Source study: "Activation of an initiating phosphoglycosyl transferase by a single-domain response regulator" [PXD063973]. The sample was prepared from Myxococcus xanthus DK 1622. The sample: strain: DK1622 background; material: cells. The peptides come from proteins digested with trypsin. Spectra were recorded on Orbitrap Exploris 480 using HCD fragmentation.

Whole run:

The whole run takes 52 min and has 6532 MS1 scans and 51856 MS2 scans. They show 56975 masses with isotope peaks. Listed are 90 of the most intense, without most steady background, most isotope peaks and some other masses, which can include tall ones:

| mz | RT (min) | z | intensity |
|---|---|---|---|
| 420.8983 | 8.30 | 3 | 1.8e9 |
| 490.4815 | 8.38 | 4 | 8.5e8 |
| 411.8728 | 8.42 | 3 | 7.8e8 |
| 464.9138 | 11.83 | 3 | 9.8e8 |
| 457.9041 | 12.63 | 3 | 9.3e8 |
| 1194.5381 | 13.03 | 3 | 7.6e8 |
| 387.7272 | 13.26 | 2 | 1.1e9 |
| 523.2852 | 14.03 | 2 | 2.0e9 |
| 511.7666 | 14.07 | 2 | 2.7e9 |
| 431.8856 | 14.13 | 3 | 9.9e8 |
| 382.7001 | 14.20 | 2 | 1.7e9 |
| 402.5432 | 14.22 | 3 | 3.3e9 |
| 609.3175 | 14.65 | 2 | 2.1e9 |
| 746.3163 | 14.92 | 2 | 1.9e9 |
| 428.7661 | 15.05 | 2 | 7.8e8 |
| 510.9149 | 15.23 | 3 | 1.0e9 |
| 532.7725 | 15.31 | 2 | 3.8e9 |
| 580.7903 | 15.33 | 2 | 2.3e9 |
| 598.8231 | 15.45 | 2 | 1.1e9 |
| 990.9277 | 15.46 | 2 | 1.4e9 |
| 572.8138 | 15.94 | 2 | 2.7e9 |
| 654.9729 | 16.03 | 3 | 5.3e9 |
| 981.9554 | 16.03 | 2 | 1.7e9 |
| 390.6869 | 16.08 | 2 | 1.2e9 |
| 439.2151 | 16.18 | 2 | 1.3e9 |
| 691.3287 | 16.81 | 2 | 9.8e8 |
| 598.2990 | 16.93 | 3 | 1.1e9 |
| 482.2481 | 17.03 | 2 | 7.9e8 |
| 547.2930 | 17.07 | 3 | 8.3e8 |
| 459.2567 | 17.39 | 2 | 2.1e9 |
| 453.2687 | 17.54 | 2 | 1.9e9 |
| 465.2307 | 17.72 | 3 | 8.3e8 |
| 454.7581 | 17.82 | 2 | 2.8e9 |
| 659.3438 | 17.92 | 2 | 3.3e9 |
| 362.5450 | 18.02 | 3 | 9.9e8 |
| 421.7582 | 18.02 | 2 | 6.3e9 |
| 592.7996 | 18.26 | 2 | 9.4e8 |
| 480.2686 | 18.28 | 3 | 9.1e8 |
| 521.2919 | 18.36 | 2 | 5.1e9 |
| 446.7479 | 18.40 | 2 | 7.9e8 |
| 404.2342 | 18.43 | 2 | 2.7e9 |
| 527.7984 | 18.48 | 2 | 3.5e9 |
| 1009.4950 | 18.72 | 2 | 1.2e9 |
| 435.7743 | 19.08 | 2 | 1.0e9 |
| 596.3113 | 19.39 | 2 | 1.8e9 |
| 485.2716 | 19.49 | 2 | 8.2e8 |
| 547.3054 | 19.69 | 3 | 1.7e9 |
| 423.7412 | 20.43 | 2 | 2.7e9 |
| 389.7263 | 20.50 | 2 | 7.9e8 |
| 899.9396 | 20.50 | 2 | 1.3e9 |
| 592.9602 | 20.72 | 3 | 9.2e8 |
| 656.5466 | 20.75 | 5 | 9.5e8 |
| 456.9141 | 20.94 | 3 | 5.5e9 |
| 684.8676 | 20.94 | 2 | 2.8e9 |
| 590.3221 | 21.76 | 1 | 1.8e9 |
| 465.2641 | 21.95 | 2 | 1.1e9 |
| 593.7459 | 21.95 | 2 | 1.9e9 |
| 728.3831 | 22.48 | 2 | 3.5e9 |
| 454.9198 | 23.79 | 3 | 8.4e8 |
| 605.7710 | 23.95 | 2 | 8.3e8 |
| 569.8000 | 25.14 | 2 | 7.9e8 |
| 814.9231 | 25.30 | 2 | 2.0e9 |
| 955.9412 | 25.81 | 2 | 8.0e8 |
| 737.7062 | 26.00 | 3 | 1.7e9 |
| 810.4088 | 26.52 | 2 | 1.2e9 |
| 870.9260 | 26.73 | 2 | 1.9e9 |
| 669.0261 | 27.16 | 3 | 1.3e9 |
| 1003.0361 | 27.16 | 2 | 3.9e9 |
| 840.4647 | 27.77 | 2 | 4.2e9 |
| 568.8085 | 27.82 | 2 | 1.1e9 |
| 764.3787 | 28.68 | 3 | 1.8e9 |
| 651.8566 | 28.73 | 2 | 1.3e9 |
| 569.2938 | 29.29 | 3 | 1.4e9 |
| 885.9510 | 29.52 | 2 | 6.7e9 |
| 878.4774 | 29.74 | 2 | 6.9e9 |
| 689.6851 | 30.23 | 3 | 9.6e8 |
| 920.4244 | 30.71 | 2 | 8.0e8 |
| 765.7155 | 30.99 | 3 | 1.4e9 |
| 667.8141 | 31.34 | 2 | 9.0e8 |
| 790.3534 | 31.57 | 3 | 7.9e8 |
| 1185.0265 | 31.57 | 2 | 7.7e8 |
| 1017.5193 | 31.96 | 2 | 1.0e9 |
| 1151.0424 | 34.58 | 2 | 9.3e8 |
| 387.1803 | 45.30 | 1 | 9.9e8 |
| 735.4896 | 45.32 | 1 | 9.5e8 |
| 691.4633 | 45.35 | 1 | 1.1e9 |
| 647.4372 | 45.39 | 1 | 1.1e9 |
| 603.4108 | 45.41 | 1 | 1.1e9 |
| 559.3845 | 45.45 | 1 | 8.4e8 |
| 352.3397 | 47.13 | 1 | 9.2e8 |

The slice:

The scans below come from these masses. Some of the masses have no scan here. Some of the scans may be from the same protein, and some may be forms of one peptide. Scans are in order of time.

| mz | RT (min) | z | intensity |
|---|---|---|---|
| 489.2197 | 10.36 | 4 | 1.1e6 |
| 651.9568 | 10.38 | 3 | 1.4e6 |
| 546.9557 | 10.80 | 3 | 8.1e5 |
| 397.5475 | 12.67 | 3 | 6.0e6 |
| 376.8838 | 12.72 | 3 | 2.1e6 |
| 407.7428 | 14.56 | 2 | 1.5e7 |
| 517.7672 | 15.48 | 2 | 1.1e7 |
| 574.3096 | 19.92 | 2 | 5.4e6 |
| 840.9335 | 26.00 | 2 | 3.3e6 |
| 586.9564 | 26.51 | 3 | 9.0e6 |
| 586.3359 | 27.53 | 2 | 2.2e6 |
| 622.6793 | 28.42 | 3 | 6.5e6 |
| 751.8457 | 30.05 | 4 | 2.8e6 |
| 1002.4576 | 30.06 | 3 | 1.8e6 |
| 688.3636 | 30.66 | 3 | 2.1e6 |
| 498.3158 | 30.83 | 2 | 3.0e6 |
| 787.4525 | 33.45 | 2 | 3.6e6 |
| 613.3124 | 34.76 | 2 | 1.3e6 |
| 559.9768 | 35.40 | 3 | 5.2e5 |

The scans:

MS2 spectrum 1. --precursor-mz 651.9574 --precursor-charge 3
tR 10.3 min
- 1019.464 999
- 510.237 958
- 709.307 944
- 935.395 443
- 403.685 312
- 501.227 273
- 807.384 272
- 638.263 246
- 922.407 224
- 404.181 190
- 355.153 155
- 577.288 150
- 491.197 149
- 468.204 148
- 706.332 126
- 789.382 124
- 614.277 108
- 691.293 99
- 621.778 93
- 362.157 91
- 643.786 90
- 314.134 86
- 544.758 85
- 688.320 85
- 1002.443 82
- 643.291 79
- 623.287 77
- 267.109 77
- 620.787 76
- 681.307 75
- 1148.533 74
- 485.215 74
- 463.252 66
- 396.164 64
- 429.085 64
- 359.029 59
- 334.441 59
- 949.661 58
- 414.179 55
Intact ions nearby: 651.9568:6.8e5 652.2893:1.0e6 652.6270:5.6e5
Ranking:
1) SHHEFAPEPDTENSGATK (99%)
Source protein: Nucleotidyltransferase family protein (MXAN_1047, Q1DDG5)
Peak annotations:
m/z 267.11: internal HE
m/z 314.13: internal PDT
m/z 355.15: b6(2+)
m/z 362.16: b3
m/z 396.16: internal HEF-18
m/z 403.69: b7(2+)
m/z 414.18: internal HEF
m/z 463.25: y5
m/z 468.20: b8(2+)
m/z 485.22: internal HEFA
m/z 491.20: b4
m/z 501.23: y10-18(2+)
m/z 510.24: y10(2+)
m/z 577.29: y6
m/z 614.28: y12-18(2+)
m/z 623.29: y12(2+)
m/z 638.26: b5
m/z 681.31: a6
m/z 688.32: y7-18
m/z 691.29: b6-18
m/z 706.33: y7
m/z 709.31: b6
m/z 789.38: y8-18
m/z 807.38: y8
m/z 922.41: y9
m/z 935.40: b8
m/z 1002.44: y10-17
m/z 1019.46: y10

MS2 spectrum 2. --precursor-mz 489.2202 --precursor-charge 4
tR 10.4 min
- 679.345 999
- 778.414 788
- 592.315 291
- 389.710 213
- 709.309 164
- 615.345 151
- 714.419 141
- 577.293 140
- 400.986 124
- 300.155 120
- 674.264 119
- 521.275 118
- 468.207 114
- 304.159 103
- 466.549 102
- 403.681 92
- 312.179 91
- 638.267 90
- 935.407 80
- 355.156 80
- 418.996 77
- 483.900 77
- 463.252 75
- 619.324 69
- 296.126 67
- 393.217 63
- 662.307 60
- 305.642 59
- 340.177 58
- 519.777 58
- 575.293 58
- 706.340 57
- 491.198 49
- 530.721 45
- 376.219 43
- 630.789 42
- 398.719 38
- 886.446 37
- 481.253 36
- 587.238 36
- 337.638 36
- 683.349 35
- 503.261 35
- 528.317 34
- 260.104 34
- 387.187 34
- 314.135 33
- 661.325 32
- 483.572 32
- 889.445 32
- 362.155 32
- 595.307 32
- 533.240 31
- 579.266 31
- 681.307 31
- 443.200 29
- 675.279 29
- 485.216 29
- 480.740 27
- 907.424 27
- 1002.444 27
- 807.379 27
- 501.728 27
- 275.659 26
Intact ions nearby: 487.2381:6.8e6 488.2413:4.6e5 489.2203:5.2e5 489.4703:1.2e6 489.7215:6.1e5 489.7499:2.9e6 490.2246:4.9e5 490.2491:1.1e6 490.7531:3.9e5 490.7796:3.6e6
Same neutral mass as scan 1, at another charge and at about the same time. Recurring here: scan 1's b6(2+), b7(2+), b8, b8(2+), y5, y6, y7 and y8.
Ranking:
1) SHHEFAPEPDTENSGATK (99%)
Source protein: Nucleotidyltransferase family protein (MXAN_1047, Q1DDG5)
Peak annotations:
m/z 355.16: b6(2+)
m/z 362.16: b3
m/z 376.22: y4
m/z 403.68: b7(2+)
m/z 463.25: y5
m/z 468.21: b8(2+)
m/z 491.20: b4
m/z 501.73: y10-17(2+)
m/z 577.29: y6
m/z 638.27: b5
m/z 681.31: a6
m/z 706.34: y7
m/z 709.31: b6
m/z 807.38: y8
m/z 935.41: b8
m/z 1002.44: y10-17

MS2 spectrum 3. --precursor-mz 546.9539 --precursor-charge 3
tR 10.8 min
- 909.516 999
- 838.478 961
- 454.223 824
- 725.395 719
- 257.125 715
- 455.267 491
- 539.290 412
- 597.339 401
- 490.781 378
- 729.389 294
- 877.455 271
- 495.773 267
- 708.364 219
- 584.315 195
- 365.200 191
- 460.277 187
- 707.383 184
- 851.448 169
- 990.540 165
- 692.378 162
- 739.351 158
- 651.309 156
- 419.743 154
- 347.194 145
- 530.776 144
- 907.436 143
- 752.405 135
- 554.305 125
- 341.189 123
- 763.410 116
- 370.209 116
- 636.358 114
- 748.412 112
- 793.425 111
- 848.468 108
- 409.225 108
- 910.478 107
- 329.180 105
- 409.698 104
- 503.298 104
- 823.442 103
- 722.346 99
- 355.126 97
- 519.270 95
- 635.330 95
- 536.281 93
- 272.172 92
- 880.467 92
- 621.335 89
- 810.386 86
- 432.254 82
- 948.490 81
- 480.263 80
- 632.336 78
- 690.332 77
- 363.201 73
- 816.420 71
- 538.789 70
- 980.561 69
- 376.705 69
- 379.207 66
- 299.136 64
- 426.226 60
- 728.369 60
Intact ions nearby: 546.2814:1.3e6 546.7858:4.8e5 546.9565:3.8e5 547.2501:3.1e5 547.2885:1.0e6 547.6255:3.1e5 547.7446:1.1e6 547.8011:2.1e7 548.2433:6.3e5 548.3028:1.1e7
Ranking:
1) RPTTGAPAASPEAGTVR (90%)
Source protein: Serine/threonine kinase PKN13 (pkn13, Q1DGB7)
Peak annotations:
m/z 341.19: b7(2+)
m/z 365.20: y7(2+)
m/z 376.71: b8(2+)
m/z 432.25: y4
m/z 503.30: y5
m/z 519.27: y11-18(2+)
m/z 584.32: b6
m/z 632.34: y6
m/z 729.39: y7
m/z 752.41: b8
m/z 816.42: y8
m/z 823.44: b9
m/z 910.48: b10
Another precursor seems to contribute: NAAIQHIEAK (2+), giving b3 257.13, y3 347.19, b4 370.21, y4 460.28, y5 597.34, b6 635.33, y6 725.40, b7 748.41, y7 838.48, b8 877.46, y8 909.52, b9 948.49

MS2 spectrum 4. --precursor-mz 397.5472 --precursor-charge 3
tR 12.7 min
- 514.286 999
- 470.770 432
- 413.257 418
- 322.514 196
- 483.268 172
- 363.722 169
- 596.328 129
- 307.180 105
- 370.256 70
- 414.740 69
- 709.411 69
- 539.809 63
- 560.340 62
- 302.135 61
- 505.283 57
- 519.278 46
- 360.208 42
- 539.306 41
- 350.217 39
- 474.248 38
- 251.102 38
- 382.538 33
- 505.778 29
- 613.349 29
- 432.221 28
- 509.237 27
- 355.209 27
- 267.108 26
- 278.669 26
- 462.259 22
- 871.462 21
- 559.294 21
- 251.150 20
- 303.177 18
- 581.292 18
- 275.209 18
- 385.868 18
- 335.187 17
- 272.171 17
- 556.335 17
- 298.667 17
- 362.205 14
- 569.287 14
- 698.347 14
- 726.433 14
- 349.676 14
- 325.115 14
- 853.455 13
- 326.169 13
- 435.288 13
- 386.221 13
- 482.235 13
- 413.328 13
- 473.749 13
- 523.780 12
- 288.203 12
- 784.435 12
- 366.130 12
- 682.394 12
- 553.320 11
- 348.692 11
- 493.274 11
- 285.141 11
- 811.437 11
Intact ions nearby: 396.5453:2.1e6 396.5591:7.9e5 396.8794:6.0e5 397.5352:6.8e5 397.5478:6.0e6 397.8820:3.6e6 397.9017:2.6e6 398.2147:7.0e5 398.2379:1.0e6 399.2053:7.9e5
Ranking:
1) YSDVLGPQRR (99%)
Source protein: Nucleotidyltransferase family protein (MXAN_1047, Q1DDG5)
Peak annotations:
m/z 251.10: b2
m/z 278.67: y4(2+)
m/z 298.67: y5-17(2+)
m/z 302.14: internal SDV
m/z 307.18: y5(2+)
m/z 355.21: y6-17(2+)
m/z 363.72: y6(2+)
m/z 366.13: b3
m/z 413.26: y7(2+)
m/z 462.26: y8-17(2+)
m/z 470.77: y8(2+)
m/z 505.28: y9-18(2+)
m/z 505.78: y9-17(2+)
m/z 514.29: y9(2+)
m/z 539.31: y4-17
m/z 556.34: y4
m/z 596.33: y5-17
m/z 613.35: y5
m/z 709.41: y6-17
m/z 726.43: y6

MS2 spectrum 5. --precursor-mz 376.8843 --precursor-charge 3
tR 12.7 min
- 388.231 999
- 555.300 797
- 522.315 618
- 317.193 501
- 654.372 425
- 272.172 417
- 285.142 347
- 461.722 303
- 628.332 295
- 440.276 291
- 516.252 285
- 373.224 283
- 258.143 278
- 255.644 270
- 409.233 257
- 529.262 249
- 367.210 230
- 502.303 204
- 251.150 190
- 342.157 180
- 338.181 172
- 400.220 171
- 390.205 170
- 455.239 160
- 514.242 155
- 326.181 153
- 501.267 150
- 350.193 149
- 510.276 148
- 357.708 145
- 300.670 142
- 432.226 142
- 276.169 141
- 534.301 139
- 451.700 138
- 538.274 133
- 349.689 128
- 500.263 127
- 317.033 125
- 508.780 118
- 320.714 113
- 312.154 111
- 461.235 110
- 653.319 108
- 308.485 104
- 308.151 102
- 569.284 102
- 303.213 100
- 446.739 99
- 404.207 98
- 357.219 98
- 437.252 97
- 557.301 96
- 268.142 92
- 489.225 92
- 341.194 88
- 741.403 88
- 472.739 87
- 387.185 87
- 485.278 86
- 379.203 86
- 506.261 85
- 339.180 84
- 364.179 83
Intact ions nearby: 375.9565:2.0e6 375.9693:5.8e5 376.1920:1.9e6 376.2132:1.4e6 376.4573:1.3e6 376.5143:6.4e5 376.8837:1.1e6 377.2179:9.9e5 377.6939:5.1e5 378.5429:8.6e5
Ranking:
1) VEKGDVLAAAR (95%)
Source protein: Molybdenum cofactor biosynthesis protein C (moaC, Q1DAX9)
Peak annotations:
m/z 317.19: y3
m/z 388.23: y4
m/z 501.27: a5
m/z 529.26: b5
m/z 628.33: b6

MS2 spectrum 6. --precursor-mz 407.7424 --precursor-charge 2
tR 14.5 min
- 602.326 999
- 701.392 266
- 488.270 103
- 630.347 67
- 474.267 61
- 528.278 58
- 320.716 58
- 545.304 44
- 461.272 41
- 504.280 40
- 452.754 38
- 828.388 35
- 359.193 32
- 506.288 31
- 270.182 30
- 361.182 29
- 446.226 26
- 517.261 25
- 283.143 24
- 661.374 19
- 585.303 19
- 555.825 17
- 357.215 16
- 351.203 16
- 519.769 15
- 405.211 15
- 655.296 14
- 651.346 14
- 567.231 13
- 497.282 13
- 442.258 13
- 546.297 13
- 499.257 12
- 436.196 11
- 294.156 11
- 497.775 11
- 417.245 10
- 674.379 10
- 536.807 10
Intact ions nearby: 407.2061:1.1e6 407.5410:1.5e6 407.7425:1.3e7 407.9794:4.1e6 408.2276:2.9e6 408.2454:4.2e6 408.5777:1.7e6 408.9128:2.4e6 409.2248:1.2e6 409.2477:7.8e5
Ranking:
1) IVGALEGR (99%)
Source protein: Nucleotidyltransferase family protein (MXAN_1047, Q1DDG5)
Peak annotations:
m/z 270.18: b3
m/z 351.20: y7(2+)
m/z 361.18: y3
m/z 474.27: y4
m/z 528.28: y5-17
m/z 545.30: y5
m/z 585.30: y6-17
m/z 602.33: y6
m/z 701.39: y7
Another precursor seems to contribute: IALASPDK (2+), giving y3 359.19, y4 446.23, y5 517.26, y6 630.35

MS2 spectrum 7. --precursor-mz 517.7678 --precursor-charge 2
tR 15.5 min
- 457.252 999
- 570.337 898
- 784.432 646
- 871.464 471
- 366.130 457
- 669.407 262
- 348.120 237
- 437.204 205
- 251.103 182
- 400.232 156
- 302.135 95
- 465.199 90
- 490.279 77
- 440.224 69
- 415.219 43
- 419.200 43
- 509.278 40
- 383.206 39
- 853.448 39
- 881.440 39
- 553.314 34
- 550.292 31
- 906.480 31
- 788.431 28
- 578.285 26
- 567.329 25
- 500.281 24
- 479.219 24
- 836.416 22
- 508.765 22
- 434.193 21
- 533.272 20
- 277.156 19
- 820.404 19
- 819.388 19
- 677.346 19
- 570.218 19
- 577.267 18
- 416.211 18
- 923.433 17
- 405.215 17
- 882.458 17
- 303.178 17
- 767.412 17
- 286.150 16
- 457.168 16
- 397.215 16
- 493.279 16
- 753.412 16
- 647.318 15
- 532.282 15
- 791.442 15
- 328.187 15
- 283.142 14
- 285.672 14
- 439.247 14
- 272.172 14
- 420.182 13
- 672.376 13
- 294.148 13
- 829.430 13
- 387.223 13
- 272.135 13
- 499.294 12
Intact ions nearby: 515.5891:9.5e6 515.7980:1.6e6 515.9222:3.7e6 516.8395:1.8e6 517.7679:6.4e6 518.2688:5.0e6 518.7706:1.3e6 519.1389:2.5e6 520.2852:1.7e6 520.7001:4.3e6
Compared with scan 4, the neutral mass is about 156.10 Da lighter. The peaks in common include scan 4's b2 and b3. Shifted by that mass, divided by the ion's charge: that scan's y4 to 400.23 (y3 here), y5 to 457.25 (y4 here), y6 to 570.34 (y5 here), y6(2+) to 285.67 (y5(2+) here).
Ranking:
1) YSDVLGPQR (99%)
Source protein: Nucleotidyltransferase family protein (MXAN_1047, Q1DDG5)
Peak annotations:
m/z 251.10: b2
m/z 277.16: y5-17(2+)
m/z 283.14: internal GPQ
m/z 285.67: y5(2+)
m/z 286.15: y2-17
m/z 302.14: internal SDV
m/z 303.18: y2
m/z 328.19: internal DVL
m/z 348.12: b3-18
m/z 366.13: b3
m/z 383.21: y3-17
m/z 400.23: y3
m/z 415.22: internal SDVL
m/z 437.20: a4
m/z 440.22: y4-17
m/z 457.25: y4
m/z 465.20: b4
m/z 508.77: precursor-18(2+)
m/z 553.31: y5-17
m/z 570.34: y5
m/z 578.29: b5
m/z 669.41: y6
m/z 767.41: y7-17
m/z 784.43: y7
m/z 853.45: y8-18
m/z 871.46: y8

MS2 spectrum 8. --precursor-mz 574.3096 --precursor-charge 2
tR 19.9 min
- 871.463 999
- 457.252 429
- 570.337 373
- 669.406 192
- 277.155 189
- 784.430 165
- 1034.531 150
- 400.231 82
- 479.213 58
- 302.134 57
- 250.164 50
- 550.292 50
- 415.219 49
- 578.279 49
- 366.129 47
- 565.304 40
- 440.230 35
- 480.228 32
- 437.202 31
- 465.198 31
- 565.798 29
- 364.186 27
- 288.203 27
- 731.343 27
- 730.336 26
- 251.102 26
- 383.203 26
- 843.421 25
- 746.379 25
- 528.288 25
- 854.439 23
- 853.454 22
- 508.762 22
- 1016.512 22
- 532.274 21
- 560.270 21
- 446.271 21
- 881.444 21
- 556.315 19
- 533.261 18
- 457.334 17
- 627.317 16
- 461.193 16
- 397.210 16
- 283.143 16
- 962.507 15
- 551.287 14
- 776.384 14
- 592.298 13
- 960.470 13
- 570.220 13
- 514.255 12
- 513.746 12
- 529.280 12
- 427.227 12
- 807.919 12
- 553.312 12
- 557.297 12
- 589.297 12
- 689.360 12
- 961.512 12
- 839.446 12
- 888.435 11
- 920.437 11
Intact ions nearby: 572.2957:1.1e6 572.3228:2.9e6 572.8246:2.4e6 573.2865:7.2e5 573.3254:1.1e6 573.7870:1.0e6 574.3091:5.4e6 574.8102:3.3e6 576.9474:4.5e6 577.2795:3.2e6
Against scan 7, this peptide measures about 113.08 Da heavier. Shared peaks include that scan's y3, y4, y5, y6, y7 and y8. Moved by the same mass: scan 7's b2 to 364.19 (b3 here), b3 to 479.21 (b4 here), b4 to 578.28 (b5 here).
Ranking:
1) LYSDVLGPQR (99%)
Source protein: Nucleotidyltransferase family protein (MXAN_1047, Q1DDG5)
Peak annotations:
m/z 251.10: internal YS
m/z 277.16: b2
m/z 302.13: internal SDV
m/z 364.19: b3
m/z 366.13: internal YSD
m/z 383.20: y3-17
m/z 400.23: y3
m/z 415.22: internal SDVL
m/z 427.23: y8-18(2+)
m/z 440.23: y4-17
m/z 457.25: y4
m/z 465.20: internal YSDV
m/z 479.21: b4
m/z 508.76: y9-18(2+)
m/z 550.29: a5
m/z 553.31: y5-17
m/z 560.27: b5-18
m/z 565.30: precursor-18(2+)
m/z 565.80: precursor-17(2+)
m/z 570.34: y5
m/z 578.28: b5
m/z 669.41: y6
m/z 784.43: y7
m/z 853.45: y8-18
m/z 854.44: y8-17
m/z 871.46: y8
m/z 1016.51: y9-18
m/z 1034.53: y9

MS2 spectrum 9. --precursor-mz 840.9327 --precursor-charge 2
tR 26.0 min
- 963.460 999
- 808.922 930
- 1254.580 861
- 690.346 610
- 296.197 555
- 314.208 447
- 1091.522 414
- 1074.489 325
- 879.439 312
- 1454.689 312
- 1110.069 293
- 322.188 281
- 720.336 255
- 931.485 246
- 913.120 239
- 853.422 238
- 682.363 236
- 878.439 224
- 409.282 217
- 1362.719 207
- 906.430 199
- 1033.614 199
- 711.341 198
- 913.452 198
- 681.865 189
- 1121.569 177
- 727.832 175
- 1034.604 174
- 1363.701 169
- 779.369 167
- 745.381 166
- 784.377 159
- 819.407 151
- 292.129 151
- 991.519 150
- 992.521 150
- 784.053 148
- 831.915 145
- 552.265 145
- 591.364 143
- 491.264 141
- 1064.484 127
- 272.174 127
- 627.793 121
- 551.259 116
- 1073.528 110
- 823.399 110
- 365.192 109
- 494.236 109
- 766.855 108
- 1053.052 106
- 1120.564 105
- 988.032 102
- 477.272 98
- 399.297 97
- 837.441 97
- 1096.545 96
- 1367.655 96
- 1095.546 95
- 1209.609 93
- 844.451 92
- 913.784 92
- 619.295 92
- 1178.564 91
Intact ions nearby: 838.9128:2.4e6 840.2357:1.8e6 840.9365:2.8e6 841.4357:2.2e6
Ranking:
1) LLSIYQGSVNDNVMK (99%)
Source protein: Nucleotidyltransferase family protein (MXAN_1047, Q1DDG5)
Peak annotations:
m/z 296.20: b3-18
m/z 314.21: b3
m/z 409.28: b4-18
m/z 477.27: internal LSIY
m/z 491.26: y4
m/z 627.79: y11(2+)
m/z 720.34: y6
m/z 784.38: y14(2+)
m/z 819.41: y7
m/z 831.92: precursor-18(2+)
m/z 844.45: b8-18
m/z 906.43: y8
m/z 963.46: y9
m/z 1074.49: y10-17
m/z 1091.52: y10
m/z 1254.58: y11
m/z 1367.66: y12
m/z 1454.69: y13

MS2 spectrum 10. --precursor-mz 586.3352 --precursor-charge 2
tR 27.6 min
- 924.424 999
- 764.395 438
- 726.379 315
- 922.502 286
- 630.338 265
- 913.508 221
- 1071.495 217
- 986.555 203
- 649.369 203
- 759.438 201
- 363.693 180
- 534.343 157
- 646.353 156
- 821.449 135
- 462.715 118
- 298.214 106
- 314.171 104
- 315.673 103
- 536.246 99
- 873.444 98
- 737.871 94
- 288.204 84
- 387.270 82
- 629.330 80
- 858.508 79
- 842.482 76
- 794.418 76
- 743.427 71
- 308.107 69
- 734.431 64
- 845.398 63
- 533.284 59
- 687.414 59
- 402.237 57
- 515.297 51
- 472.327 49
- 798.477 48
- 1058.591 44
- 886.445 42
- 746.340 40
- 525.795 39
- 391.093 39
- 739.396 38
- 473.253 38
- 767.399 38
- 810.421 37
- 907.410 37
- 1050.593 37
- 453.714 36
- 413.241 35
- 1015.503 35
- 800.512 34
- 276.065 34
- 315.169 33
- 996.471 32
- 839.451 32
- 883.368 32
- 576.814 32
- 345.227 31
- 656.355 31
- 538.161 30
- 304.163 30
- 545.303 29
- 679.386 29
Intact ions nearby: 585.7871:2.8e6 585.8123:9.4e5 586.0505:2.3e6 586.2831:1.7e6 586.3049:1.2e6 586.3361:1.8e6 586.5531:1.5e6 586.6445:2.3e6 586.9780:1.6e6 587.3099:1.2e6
Ranking:
1) LAEVLTEALGR (90%)
Source protein: 4-hydroxy-tetrahydrodipicolinate reductase (dapB, Q1CZV9)
Peak annotations:
m/z 314.17: b3
m/z 315.17: y6-17(2+)
m/z 345.23: y3
m/z 413.24: b4
m/z 545.30: y5
m/z 629.33: y6-17
m/z 646.35: y6
m/z 759.44: y7
m/z 858.51: y8
m/z 1058.59: y10
Another precursor seems to contribute: VFC[Carbamidomethyl]DDFVLR (2+), giving y2 288.20, y3 387.27, y4 534.34, y5 649.37, y6 764.40, b7 883.37, y7 924.42, y8 1071.50

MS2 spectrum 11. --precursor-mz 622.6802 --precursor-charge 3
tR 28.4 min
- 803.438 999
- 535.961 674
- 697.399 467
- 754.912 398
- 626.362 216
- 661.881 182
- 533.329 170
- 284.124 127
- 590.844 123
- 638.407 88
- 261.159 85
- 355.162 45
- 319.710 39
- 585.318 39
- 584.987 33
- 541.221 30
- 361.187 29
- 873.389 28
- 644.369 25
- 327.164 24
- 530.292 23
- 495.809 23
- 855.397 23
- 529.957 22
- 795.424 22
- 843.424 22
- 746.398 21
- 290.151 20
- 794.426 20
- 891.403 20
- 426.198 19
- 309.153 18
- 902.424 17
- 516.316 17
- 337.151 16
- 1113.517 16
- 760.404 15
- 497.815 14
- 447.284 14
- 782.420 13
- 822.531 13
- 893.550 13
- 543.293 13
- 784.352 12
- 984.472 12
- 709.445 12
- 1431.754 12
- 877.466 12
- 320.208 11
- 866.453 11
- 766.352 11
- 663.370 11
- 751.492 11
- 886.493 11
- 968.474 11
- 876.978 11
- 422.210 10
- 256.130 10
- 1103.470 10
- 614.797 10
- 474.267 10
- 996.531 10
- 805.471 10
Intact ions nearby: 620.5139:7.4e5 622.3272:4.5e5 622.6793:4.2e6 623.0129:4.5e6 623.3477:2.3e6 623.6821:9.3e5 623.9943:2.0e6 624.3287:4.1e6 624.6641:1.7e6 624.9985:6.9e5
Ranking:
1) LFPDAAADATAALPPLRR (99%)
Source protein: Nucleotidyltransferase family protein (MXAN_1047, Q1DDG5)
Peak annotations:
m/z 261.16: b2
m/z 284.12: internal PDA
m/z 319.71: y5(2+)
m/z 355.16: internal PDAA
m/z 426.20: internal PDAAA
m/z 447.28: y8(2+)
m/z 497.82: y9(2+)
m/z 533.33: y10(2+)
m/z 535.96: y16(3+)
m/z 541.22: internal PDAAAD
m/z 584.99: y17(3+)
m/z 585.32: y17(3+)+i
m/z 590.84: y11(2+)
m/z 626.36: y12(2+)
m/z 638.41: y5
m/z 661.88: y13(2+)
m/z 697.40: y14(2+)
m/z 746.40: y15-17(2+)
m/z 751.49: y6
m/z 754.91: y15(2+)
m/z 794.43: y16-18(2+)
m/z 803.44: y16(2+)
m/z 822.53: y7
m/z 876.98: y17(2+)

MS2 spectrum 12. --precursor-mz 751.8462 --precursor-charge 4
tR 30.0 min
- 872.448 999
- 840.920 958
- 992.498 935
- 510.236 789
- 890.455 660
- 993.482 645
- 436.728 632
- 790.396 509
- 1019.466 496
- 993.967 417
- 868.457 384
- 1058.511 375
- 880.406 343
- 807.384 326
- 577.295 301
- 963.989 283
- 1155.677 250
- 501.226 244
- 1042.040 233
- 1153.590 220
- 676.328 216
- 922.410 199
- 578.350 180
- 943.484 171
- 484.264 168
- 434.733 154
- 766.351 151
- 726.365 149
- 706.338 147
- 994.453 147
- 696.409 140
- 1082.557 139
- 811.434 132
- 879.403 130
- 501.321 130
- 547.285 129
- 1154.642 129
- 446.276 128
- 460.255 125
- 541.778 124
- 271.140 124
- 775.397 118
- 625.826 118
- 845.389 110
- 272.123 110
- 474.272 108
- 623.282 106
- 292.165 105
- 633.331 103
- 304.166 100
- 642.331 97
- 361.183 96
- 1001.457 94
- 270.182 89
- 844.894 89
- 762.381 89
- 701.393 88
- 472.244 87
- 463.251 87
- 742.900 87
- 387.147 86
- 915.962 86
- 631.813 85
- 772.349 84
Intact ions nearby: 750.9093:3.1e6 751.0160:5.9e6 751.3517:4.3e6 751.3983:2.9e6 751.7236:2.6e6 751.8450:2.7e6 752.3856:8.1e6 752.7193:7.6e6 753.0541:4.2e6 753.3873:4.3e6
Against scan 2, this peptide measures about 1050.50 Da heavier. Shared peaks include scan 2's y5, y6, y7 and y8. Moved by the same mass, divided by the ion's charge: scan 2's b6(2+) to 880.41 (b16(2+) here).
Ranking:
1) LDVDGFSGFLSHHEFAPEPDTENSGATK (90%)
Source protein: Nucleotidyltransferase family protein (MXAN_1047, Q1DDG5)
Peak annotations:
m/z 272.12: internal VDG
m/z 463.25: y5
m/z 501.23: y10-18(2+)
m/z 510.24: y10(2+)
m/z 577.30: y6
m/z 623.28: y12(2+)
m/z 706.34: y7
m/z 807.38: y8
m/z 844.89: b15(2+)
m/z 845.39: b15(2+)+i
m/z 880.41: b16(2+)
m/z 922.41: y9
m/z 1001.46: y10-18
m/z 1019.47: y10
Another precursor seems to contribute: MVPPPPPPLDGVDAPVESVDAR (3+), giving y3 361.18, y4 460.26, y5 547.29, y6 676.33, y7 775.40, y8 872.45, y9 943.48, y10 1058.51

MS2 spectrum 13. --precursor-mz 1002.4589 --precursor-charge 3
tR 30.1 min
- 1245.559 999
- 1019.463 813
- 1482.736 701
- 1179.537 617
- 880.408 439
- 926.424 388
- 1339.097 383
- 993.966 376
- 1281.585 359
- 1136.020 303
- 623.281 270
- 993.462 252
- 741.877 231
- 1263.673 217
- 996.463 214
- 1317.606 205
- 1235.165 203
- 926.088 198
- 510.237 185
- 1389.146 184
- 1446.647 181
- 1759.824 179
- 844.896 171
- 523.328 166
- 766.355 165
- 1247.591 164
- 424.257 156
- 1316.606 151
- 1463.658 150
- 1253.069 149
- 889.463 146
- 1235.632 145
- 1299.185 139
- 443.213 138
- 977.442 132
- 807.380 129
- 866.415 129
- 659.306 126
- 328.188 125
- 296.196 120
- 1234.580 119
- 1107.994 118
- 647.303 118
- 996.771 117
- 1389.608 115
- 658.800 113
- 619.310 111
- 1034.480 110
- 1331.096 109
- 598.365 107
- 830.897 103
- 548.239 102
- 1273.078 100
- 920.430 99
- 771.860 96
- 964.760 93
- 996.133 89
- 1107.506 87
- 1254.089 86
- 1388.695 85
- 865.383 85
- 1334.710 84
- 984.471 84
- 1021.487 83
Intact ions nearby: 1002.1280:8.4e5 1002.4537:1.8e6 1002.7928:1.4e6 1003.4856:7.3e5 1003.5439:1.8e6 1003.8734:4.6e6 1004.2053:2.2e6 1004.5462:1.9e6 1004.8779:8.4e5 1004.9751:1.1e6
Ranking:
1) LDVDGFSGFLSHHEFAPEPDTENSGATK at M+1 (90%)
Source protein: Nucleotidyltransferase family protein (MXAN_1047, Q1DDG5)
Peak annotations:
m/z 328.19: b3
m/z 443.21: b4
m/z 510.24: y10(2+)
m/z 619.31: a6
m/z 623.28: y12(2+)
m/z 647.30: b6
m/z 658.80: y13(2+)
m/z 659.31: y13(2+)+i
m/z 807.38: y8
m/z 844.90: b15(2+)
m/z 865.38: y16(2+)
m/z 880.41: b16(2+)
m/z 920.43: b9-18
m/z 926.09: y26(3+)
m/z 926.42: y26(3+)+i
m/z 977.44: y18(2+)
m/z 993.46: b18(2+)
m/z 993.97: b18(2+)+i
m/z 996.13: precursor-18(3+)
m/z 996.46: precursor-17(3+)
m/z 1019.46: y10
m/z 1107.51: y20(2+)
m/z 1136.02: y21(2+)
m/z 1179.54: y22(2+)
m/z 1245.56: y12
m/z 1253.07: y23(2+)
m/z 1273.08: y24-17(2+)
m/z 1281.59: y24(2+)
m/z 1316.61: y13
m/z 1317.61: y13+i
m/z 1339.10: y25(2+)
m/z 1446.65: y14-17
m/z 1463.66: y14
m/z 1759.82: b16

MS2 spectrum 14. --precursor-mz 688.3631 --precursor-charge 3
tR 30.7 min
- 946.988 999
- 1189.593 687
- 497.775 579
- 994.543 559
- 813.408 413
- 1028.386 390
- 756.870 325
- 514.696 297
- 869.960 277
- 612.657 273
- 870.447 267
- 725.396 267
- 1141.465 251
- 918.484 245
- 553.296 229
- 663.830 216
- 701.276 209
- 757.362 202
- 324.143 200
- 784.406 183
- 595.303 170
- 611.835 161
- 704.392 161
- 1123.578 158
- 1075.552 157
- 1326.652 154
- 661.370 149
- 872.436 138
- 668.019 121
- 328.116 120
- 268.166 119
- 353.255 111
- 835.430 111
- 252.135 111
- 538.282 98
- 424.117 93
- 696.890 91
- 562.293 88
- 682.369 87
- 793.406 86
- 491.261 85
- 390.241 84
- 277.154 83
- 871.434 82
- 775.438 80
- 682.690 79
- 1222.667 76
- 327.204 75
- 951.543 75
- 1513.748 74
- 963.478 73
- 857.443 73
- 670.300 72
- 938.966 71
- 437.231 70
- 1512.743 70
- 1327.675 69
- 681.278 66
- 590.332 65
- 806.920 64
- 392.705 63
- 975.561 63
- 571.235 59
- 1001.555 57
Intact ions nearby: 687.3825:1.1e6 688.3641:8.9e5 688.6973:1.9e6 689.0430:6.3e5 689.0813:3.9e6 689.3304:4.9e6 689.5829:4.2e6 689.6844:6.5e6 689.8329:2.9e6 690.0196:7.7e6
Ranking:
1) AVGPLIWHPEQSSELMLR (99%)
Source protein: Serine/threonine kinase PKN13 (pkn13, Q1DGB7)
Peak annotations:
m/z 268.17: internal GPL
m/z 437.23: internal IWH
m/z 595.30: y10(2+)
m/z 612.66: y15(3+)
m/z 661.37: y5
m/z 663.83: y11(2+)
m/z 682.37: precursor-18(3+)
m/z 682.69: precursor-17(3+)
m/z 756.87: y12(2+)
m/z 757.36: b14-18(2+)
m/z 813.41: y13(2+)
m/z 835.43: y7
m/z 869.96: y14(2+)
m/z 918.48: y15(2+)
m/z 946.99: y16(2+)
m/z 963.48: y8
m/z 1189.59: y10
m/z 1326.65: y11
m/z 1512.74: y12
m/z 1513.75: b14-18
Another precursor seems to contribute: M[Oxidation]MGHDLPDDLYGAVVEPLGHVSAASR (4+), giving y5 491.26, y6 590.33, b6 701.28, y8 784.41, y10 994.54, b9 1028.39, b10 1141.47

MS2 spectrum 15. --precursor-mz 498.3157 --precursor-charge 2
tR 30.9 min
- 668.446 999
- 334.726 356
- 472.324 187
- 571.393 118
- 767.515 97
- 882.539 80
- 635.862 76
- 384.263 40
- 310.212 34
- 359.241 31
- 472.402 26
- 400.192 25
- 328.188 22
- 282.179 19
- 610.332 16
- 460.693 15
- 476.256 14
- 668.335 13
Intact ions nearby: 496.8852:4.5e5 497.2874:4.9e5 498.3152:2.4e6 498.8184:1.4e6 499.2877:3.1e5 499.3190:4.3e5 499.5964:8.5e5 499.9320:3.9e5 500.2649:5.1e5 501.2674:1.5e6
Ranking:
1) LDVPVLLAR (99%)
Source protein: Nucleotidyltransferase family protein (MXAN_1047, Q1DDG5)
Peak annotations:
m/z 310.21: internal PVL
m/z 328.19: b3
m/z 334.73: y6(2+)
m/z 359.24: y3
m/z 384.26: y7(2+)
m/z 472.32: y4
m/z 571.39: y5
m/z 668.45: y6
m/z 767.52: y7
m/z 882.54: y8

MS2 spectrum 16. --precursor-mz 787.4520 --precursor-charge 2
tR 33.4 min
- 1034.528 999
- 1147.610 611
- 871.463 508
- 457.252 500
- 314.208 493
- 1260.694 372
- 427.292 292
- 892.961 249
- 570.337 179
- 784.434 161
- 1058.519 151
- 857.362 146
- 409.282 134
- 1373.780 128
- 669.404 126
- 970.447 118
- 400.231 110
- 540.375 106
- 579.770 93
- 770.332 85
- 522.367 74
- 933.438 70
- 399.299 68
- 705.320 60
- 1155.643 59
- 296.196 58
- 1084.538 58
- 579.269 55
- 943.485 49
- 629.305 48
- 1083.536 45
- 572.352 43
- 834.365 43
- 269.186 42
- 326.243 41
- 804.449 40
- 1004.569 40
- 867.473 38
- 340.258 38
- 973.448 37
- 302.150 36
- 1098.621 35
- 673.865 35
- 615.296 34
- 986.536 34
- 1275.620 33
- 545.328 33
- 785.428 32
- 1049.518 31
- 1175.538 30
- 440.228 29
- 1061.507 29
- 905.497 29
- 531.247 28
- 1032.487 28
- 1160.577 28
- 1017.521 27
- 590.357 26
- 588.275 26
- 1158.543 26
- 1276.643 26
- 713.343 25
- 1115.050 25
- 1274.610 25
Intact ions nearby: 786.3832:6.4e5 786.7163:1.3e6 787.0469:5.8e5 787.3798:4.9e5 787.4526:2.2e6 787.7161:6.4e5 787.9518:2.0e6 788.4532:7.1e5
Compared with scan 8, the neutral mass is about 426.28 Da heavier. The peaks in common include scan 8's y3, y4, y5, y6, y7, y8 and y9. Moved by the same mass: scan 8's b4 to 905.50 (b8 here), b5 to 1004.57 (b9 here).
Ranking:
1) TVILLYSDVLGPQR (99%)
Source protein: Nucleotidyltransferase family protein (MXAN_1047, Q1DDG5)
Peak annotations:
m/z 296.20: b3-18
m/z 314.21: b3
m/z 326.24: internal VIL
m/z 340.26: internal ILL
m/z 399.30: a4
m/z 400.23: y3
m/z 409.28: b4-18
m/z 427.29: b4
m/z 440.23: y4-17
m/z 457.25: y4
m/z 522.37: b5-18
m/z 540.38: b5
m/z 570.34: y5
m/z 669.40: y6
m/z 784.43: y7
m/z 871.46: y8
m/z 905.50: b8
m/z 1004.57: b9
m/z 1034.53: y9
m/z 1147.61: y10
m/z 1260.69: y11
m/z 1373.78: y12
Another precursor seems to contribute: YADQDKVNPGSVILSGEMMFR (3+), giving y6 770.33, y7 857.36, y8 970.45, y9 1083.54, b11 1175.54, b12 1274.61

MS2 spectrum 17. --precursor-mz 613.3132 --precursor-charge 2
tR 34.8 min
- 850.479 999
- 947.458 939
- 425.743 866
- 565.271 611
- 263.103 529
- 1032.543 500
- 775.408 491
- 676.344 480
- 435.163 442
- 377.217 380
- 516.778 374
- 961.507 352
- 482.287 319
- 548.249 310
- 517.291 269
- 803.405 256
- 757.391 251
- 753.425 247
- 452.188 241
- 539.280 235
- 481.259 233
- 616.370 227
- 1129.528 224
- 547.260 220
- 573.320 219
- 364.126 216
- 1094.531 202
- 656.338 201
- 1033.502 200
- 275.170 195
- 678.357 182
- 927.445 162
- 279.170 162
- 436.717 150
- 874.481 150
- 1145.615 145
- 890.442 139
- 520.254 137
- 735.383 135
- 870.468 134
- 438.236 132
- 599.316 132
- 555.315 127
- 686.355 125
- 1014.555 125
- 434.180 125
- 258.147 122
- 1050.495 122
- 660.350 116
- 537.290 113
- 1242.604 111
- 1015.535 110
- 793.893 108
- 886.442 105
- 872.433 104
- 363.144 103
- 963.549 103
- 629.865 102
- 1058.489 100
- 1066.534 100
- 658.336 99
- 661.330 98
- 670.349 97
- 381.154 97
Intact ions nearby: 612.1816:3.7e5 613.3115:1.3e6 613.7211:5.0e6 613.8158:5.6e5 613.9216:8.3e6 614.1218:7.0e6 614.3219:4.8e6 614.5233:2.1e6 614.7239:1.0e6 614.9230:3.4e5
Ranking:
1) RLDVDGFSGFL (90%)
Source protein: Nucleotidyltransferase family protein (MXAN_1047, Q1DDG5)
Peak annotations:
m/z 279.17: y2
m/z 436.72: b8-18(2+)
m/z 599.32: b5
m/z 656.34: b6
m/z 775.41: a7
m/z 803.41: b7
m/z 872.43: b8-18
m/z 890.44: b8
m/z 947.46: b9
m/z 1066.53: a10
m/z 1094.53: b10

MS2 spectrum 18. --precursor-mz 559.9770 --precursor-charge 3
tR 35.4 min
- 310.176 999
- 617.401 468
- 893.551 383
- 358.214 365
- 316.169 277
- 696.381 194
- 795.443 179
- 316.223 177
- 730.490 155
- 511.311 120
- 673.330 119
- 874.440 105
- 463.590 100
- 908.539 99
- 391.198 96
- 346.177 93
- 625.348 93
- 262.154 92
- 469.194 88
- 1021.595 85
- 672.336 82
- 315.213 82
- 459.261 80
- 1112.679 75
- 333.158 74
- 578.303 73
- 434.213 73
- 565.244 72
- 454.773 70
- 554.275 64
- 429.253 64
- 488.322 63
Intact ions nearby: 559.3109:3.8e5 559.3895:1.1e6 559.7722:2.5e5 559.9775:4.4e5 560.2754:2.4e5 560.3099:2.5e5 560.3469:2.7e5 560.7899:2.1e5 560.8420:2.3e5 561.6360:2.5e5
Ranking:
1) ELEDAVLLVALEHAR (90%)
Source protein: Nucleotidyltransferase family protein (MXAN_1047, Q1DDG5)
Peak annotations:
m/z 454.77: y8(2+)
m/z 469.19: b4-18
m/z 511.31: y9(2+)
m/z 625.35: y5
m/z 696.38: y6
m/z 795.44: y7
m/z 908.54: y8
m/z 1021.60: y9

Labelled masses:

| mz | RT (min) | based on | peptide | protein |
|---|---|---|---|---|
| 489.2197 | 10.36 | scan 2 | SHHEFAPEPDTENSGATK | Nucleotidyltransferase family protein (Q1DDG5) |
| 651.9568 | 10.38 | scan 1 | SHHEFAPEPDTENSGATK | Nucleotidyltransferase family protein (Q1DDG5) |
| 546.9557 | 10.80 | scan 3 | RPTTGAPAASPEAGTVR | pkn13 |
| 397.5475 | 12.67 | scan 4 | YSDVLGPQRR | Nucleotidyltransferase family protein (Q1DDG5) |
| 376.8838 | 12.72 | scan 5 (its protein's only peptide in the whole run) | VEKGDVLAAAR | moaC (rests on one peptide) |
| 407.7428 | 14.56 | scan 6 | IVGALEGR | Nucleotidyltransferase family protein (Q1DDG5) |
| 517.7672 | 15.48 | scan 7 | YSDVLGPQR | Nucleotidyltransferase family protein (Q1DDG5) |
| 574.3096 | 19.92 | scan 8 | LYSDVLGPQR | Nucleotidyltransferase family protein (Q1DDG5) |
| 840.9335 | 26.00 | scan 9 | LLSIYQGSVNDNVMK | Nucleotidyltransferase family protein (Q1DDG5) |
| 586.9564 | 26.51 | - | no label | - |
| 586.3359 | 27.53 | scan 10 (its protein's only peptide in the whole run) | LAEVLTEALGR | dapB (rests on one peptide) |
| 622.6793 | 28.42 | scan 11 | LFPDAAADATAALPPLRR | Nucleotidyltransferase family protein (Q1DDG5) |
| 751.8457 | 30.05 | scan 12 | LDVDGFSGFLSHHEFAPEPDTENSGATK | Nucleotidyltransferase family protein (Q1DDG5) |
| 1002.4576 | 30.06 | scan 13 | LDVDGFSGFLSHHEFAPEPDTENSGATK at M+1 | Nucleotidyltransferase family protein (Q1DDG5) |
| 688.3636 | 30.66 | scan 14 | AVGPLIWHPEQSSELMLR | pkn13 |
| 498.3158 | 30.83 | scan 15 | LDVPVLLAR | Nucleotidyltransferase family protein (Q1DDG5) |
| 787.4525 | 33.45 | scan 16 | TVILLYSDVLGPQR | Nucleotidyltransferase family protein (Q1DDG5) |
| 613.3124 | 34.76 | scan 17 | RLDVDGFSGFL | Nucleotidyltransferase family protein (Q1DDG5) |
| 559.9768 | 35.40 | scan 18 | ELEDAVLLVALEHAR | Nucleotidyltransferase family protein (Q1DDG5) |

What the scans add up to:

- Scans 1, 2, 4, 6, 7, 8, 9, 11, 12, 13, 15, 16, 17 and 18: 12 peptides of Nucleotidyltransferase family protein (MXAN_1047, Q1DDG5). These scans cover residues 92-106, 113-120, 152-180, 187-201, 225-239, 270-278 and 298-315 of its 351 residues.
- Scans 3 and 14: 2 peptides of Serine/threonine kinase PKN13 (pkn13, Q1DGB7). These scans cover residues 292-309 and 379-395 of its 935 residues.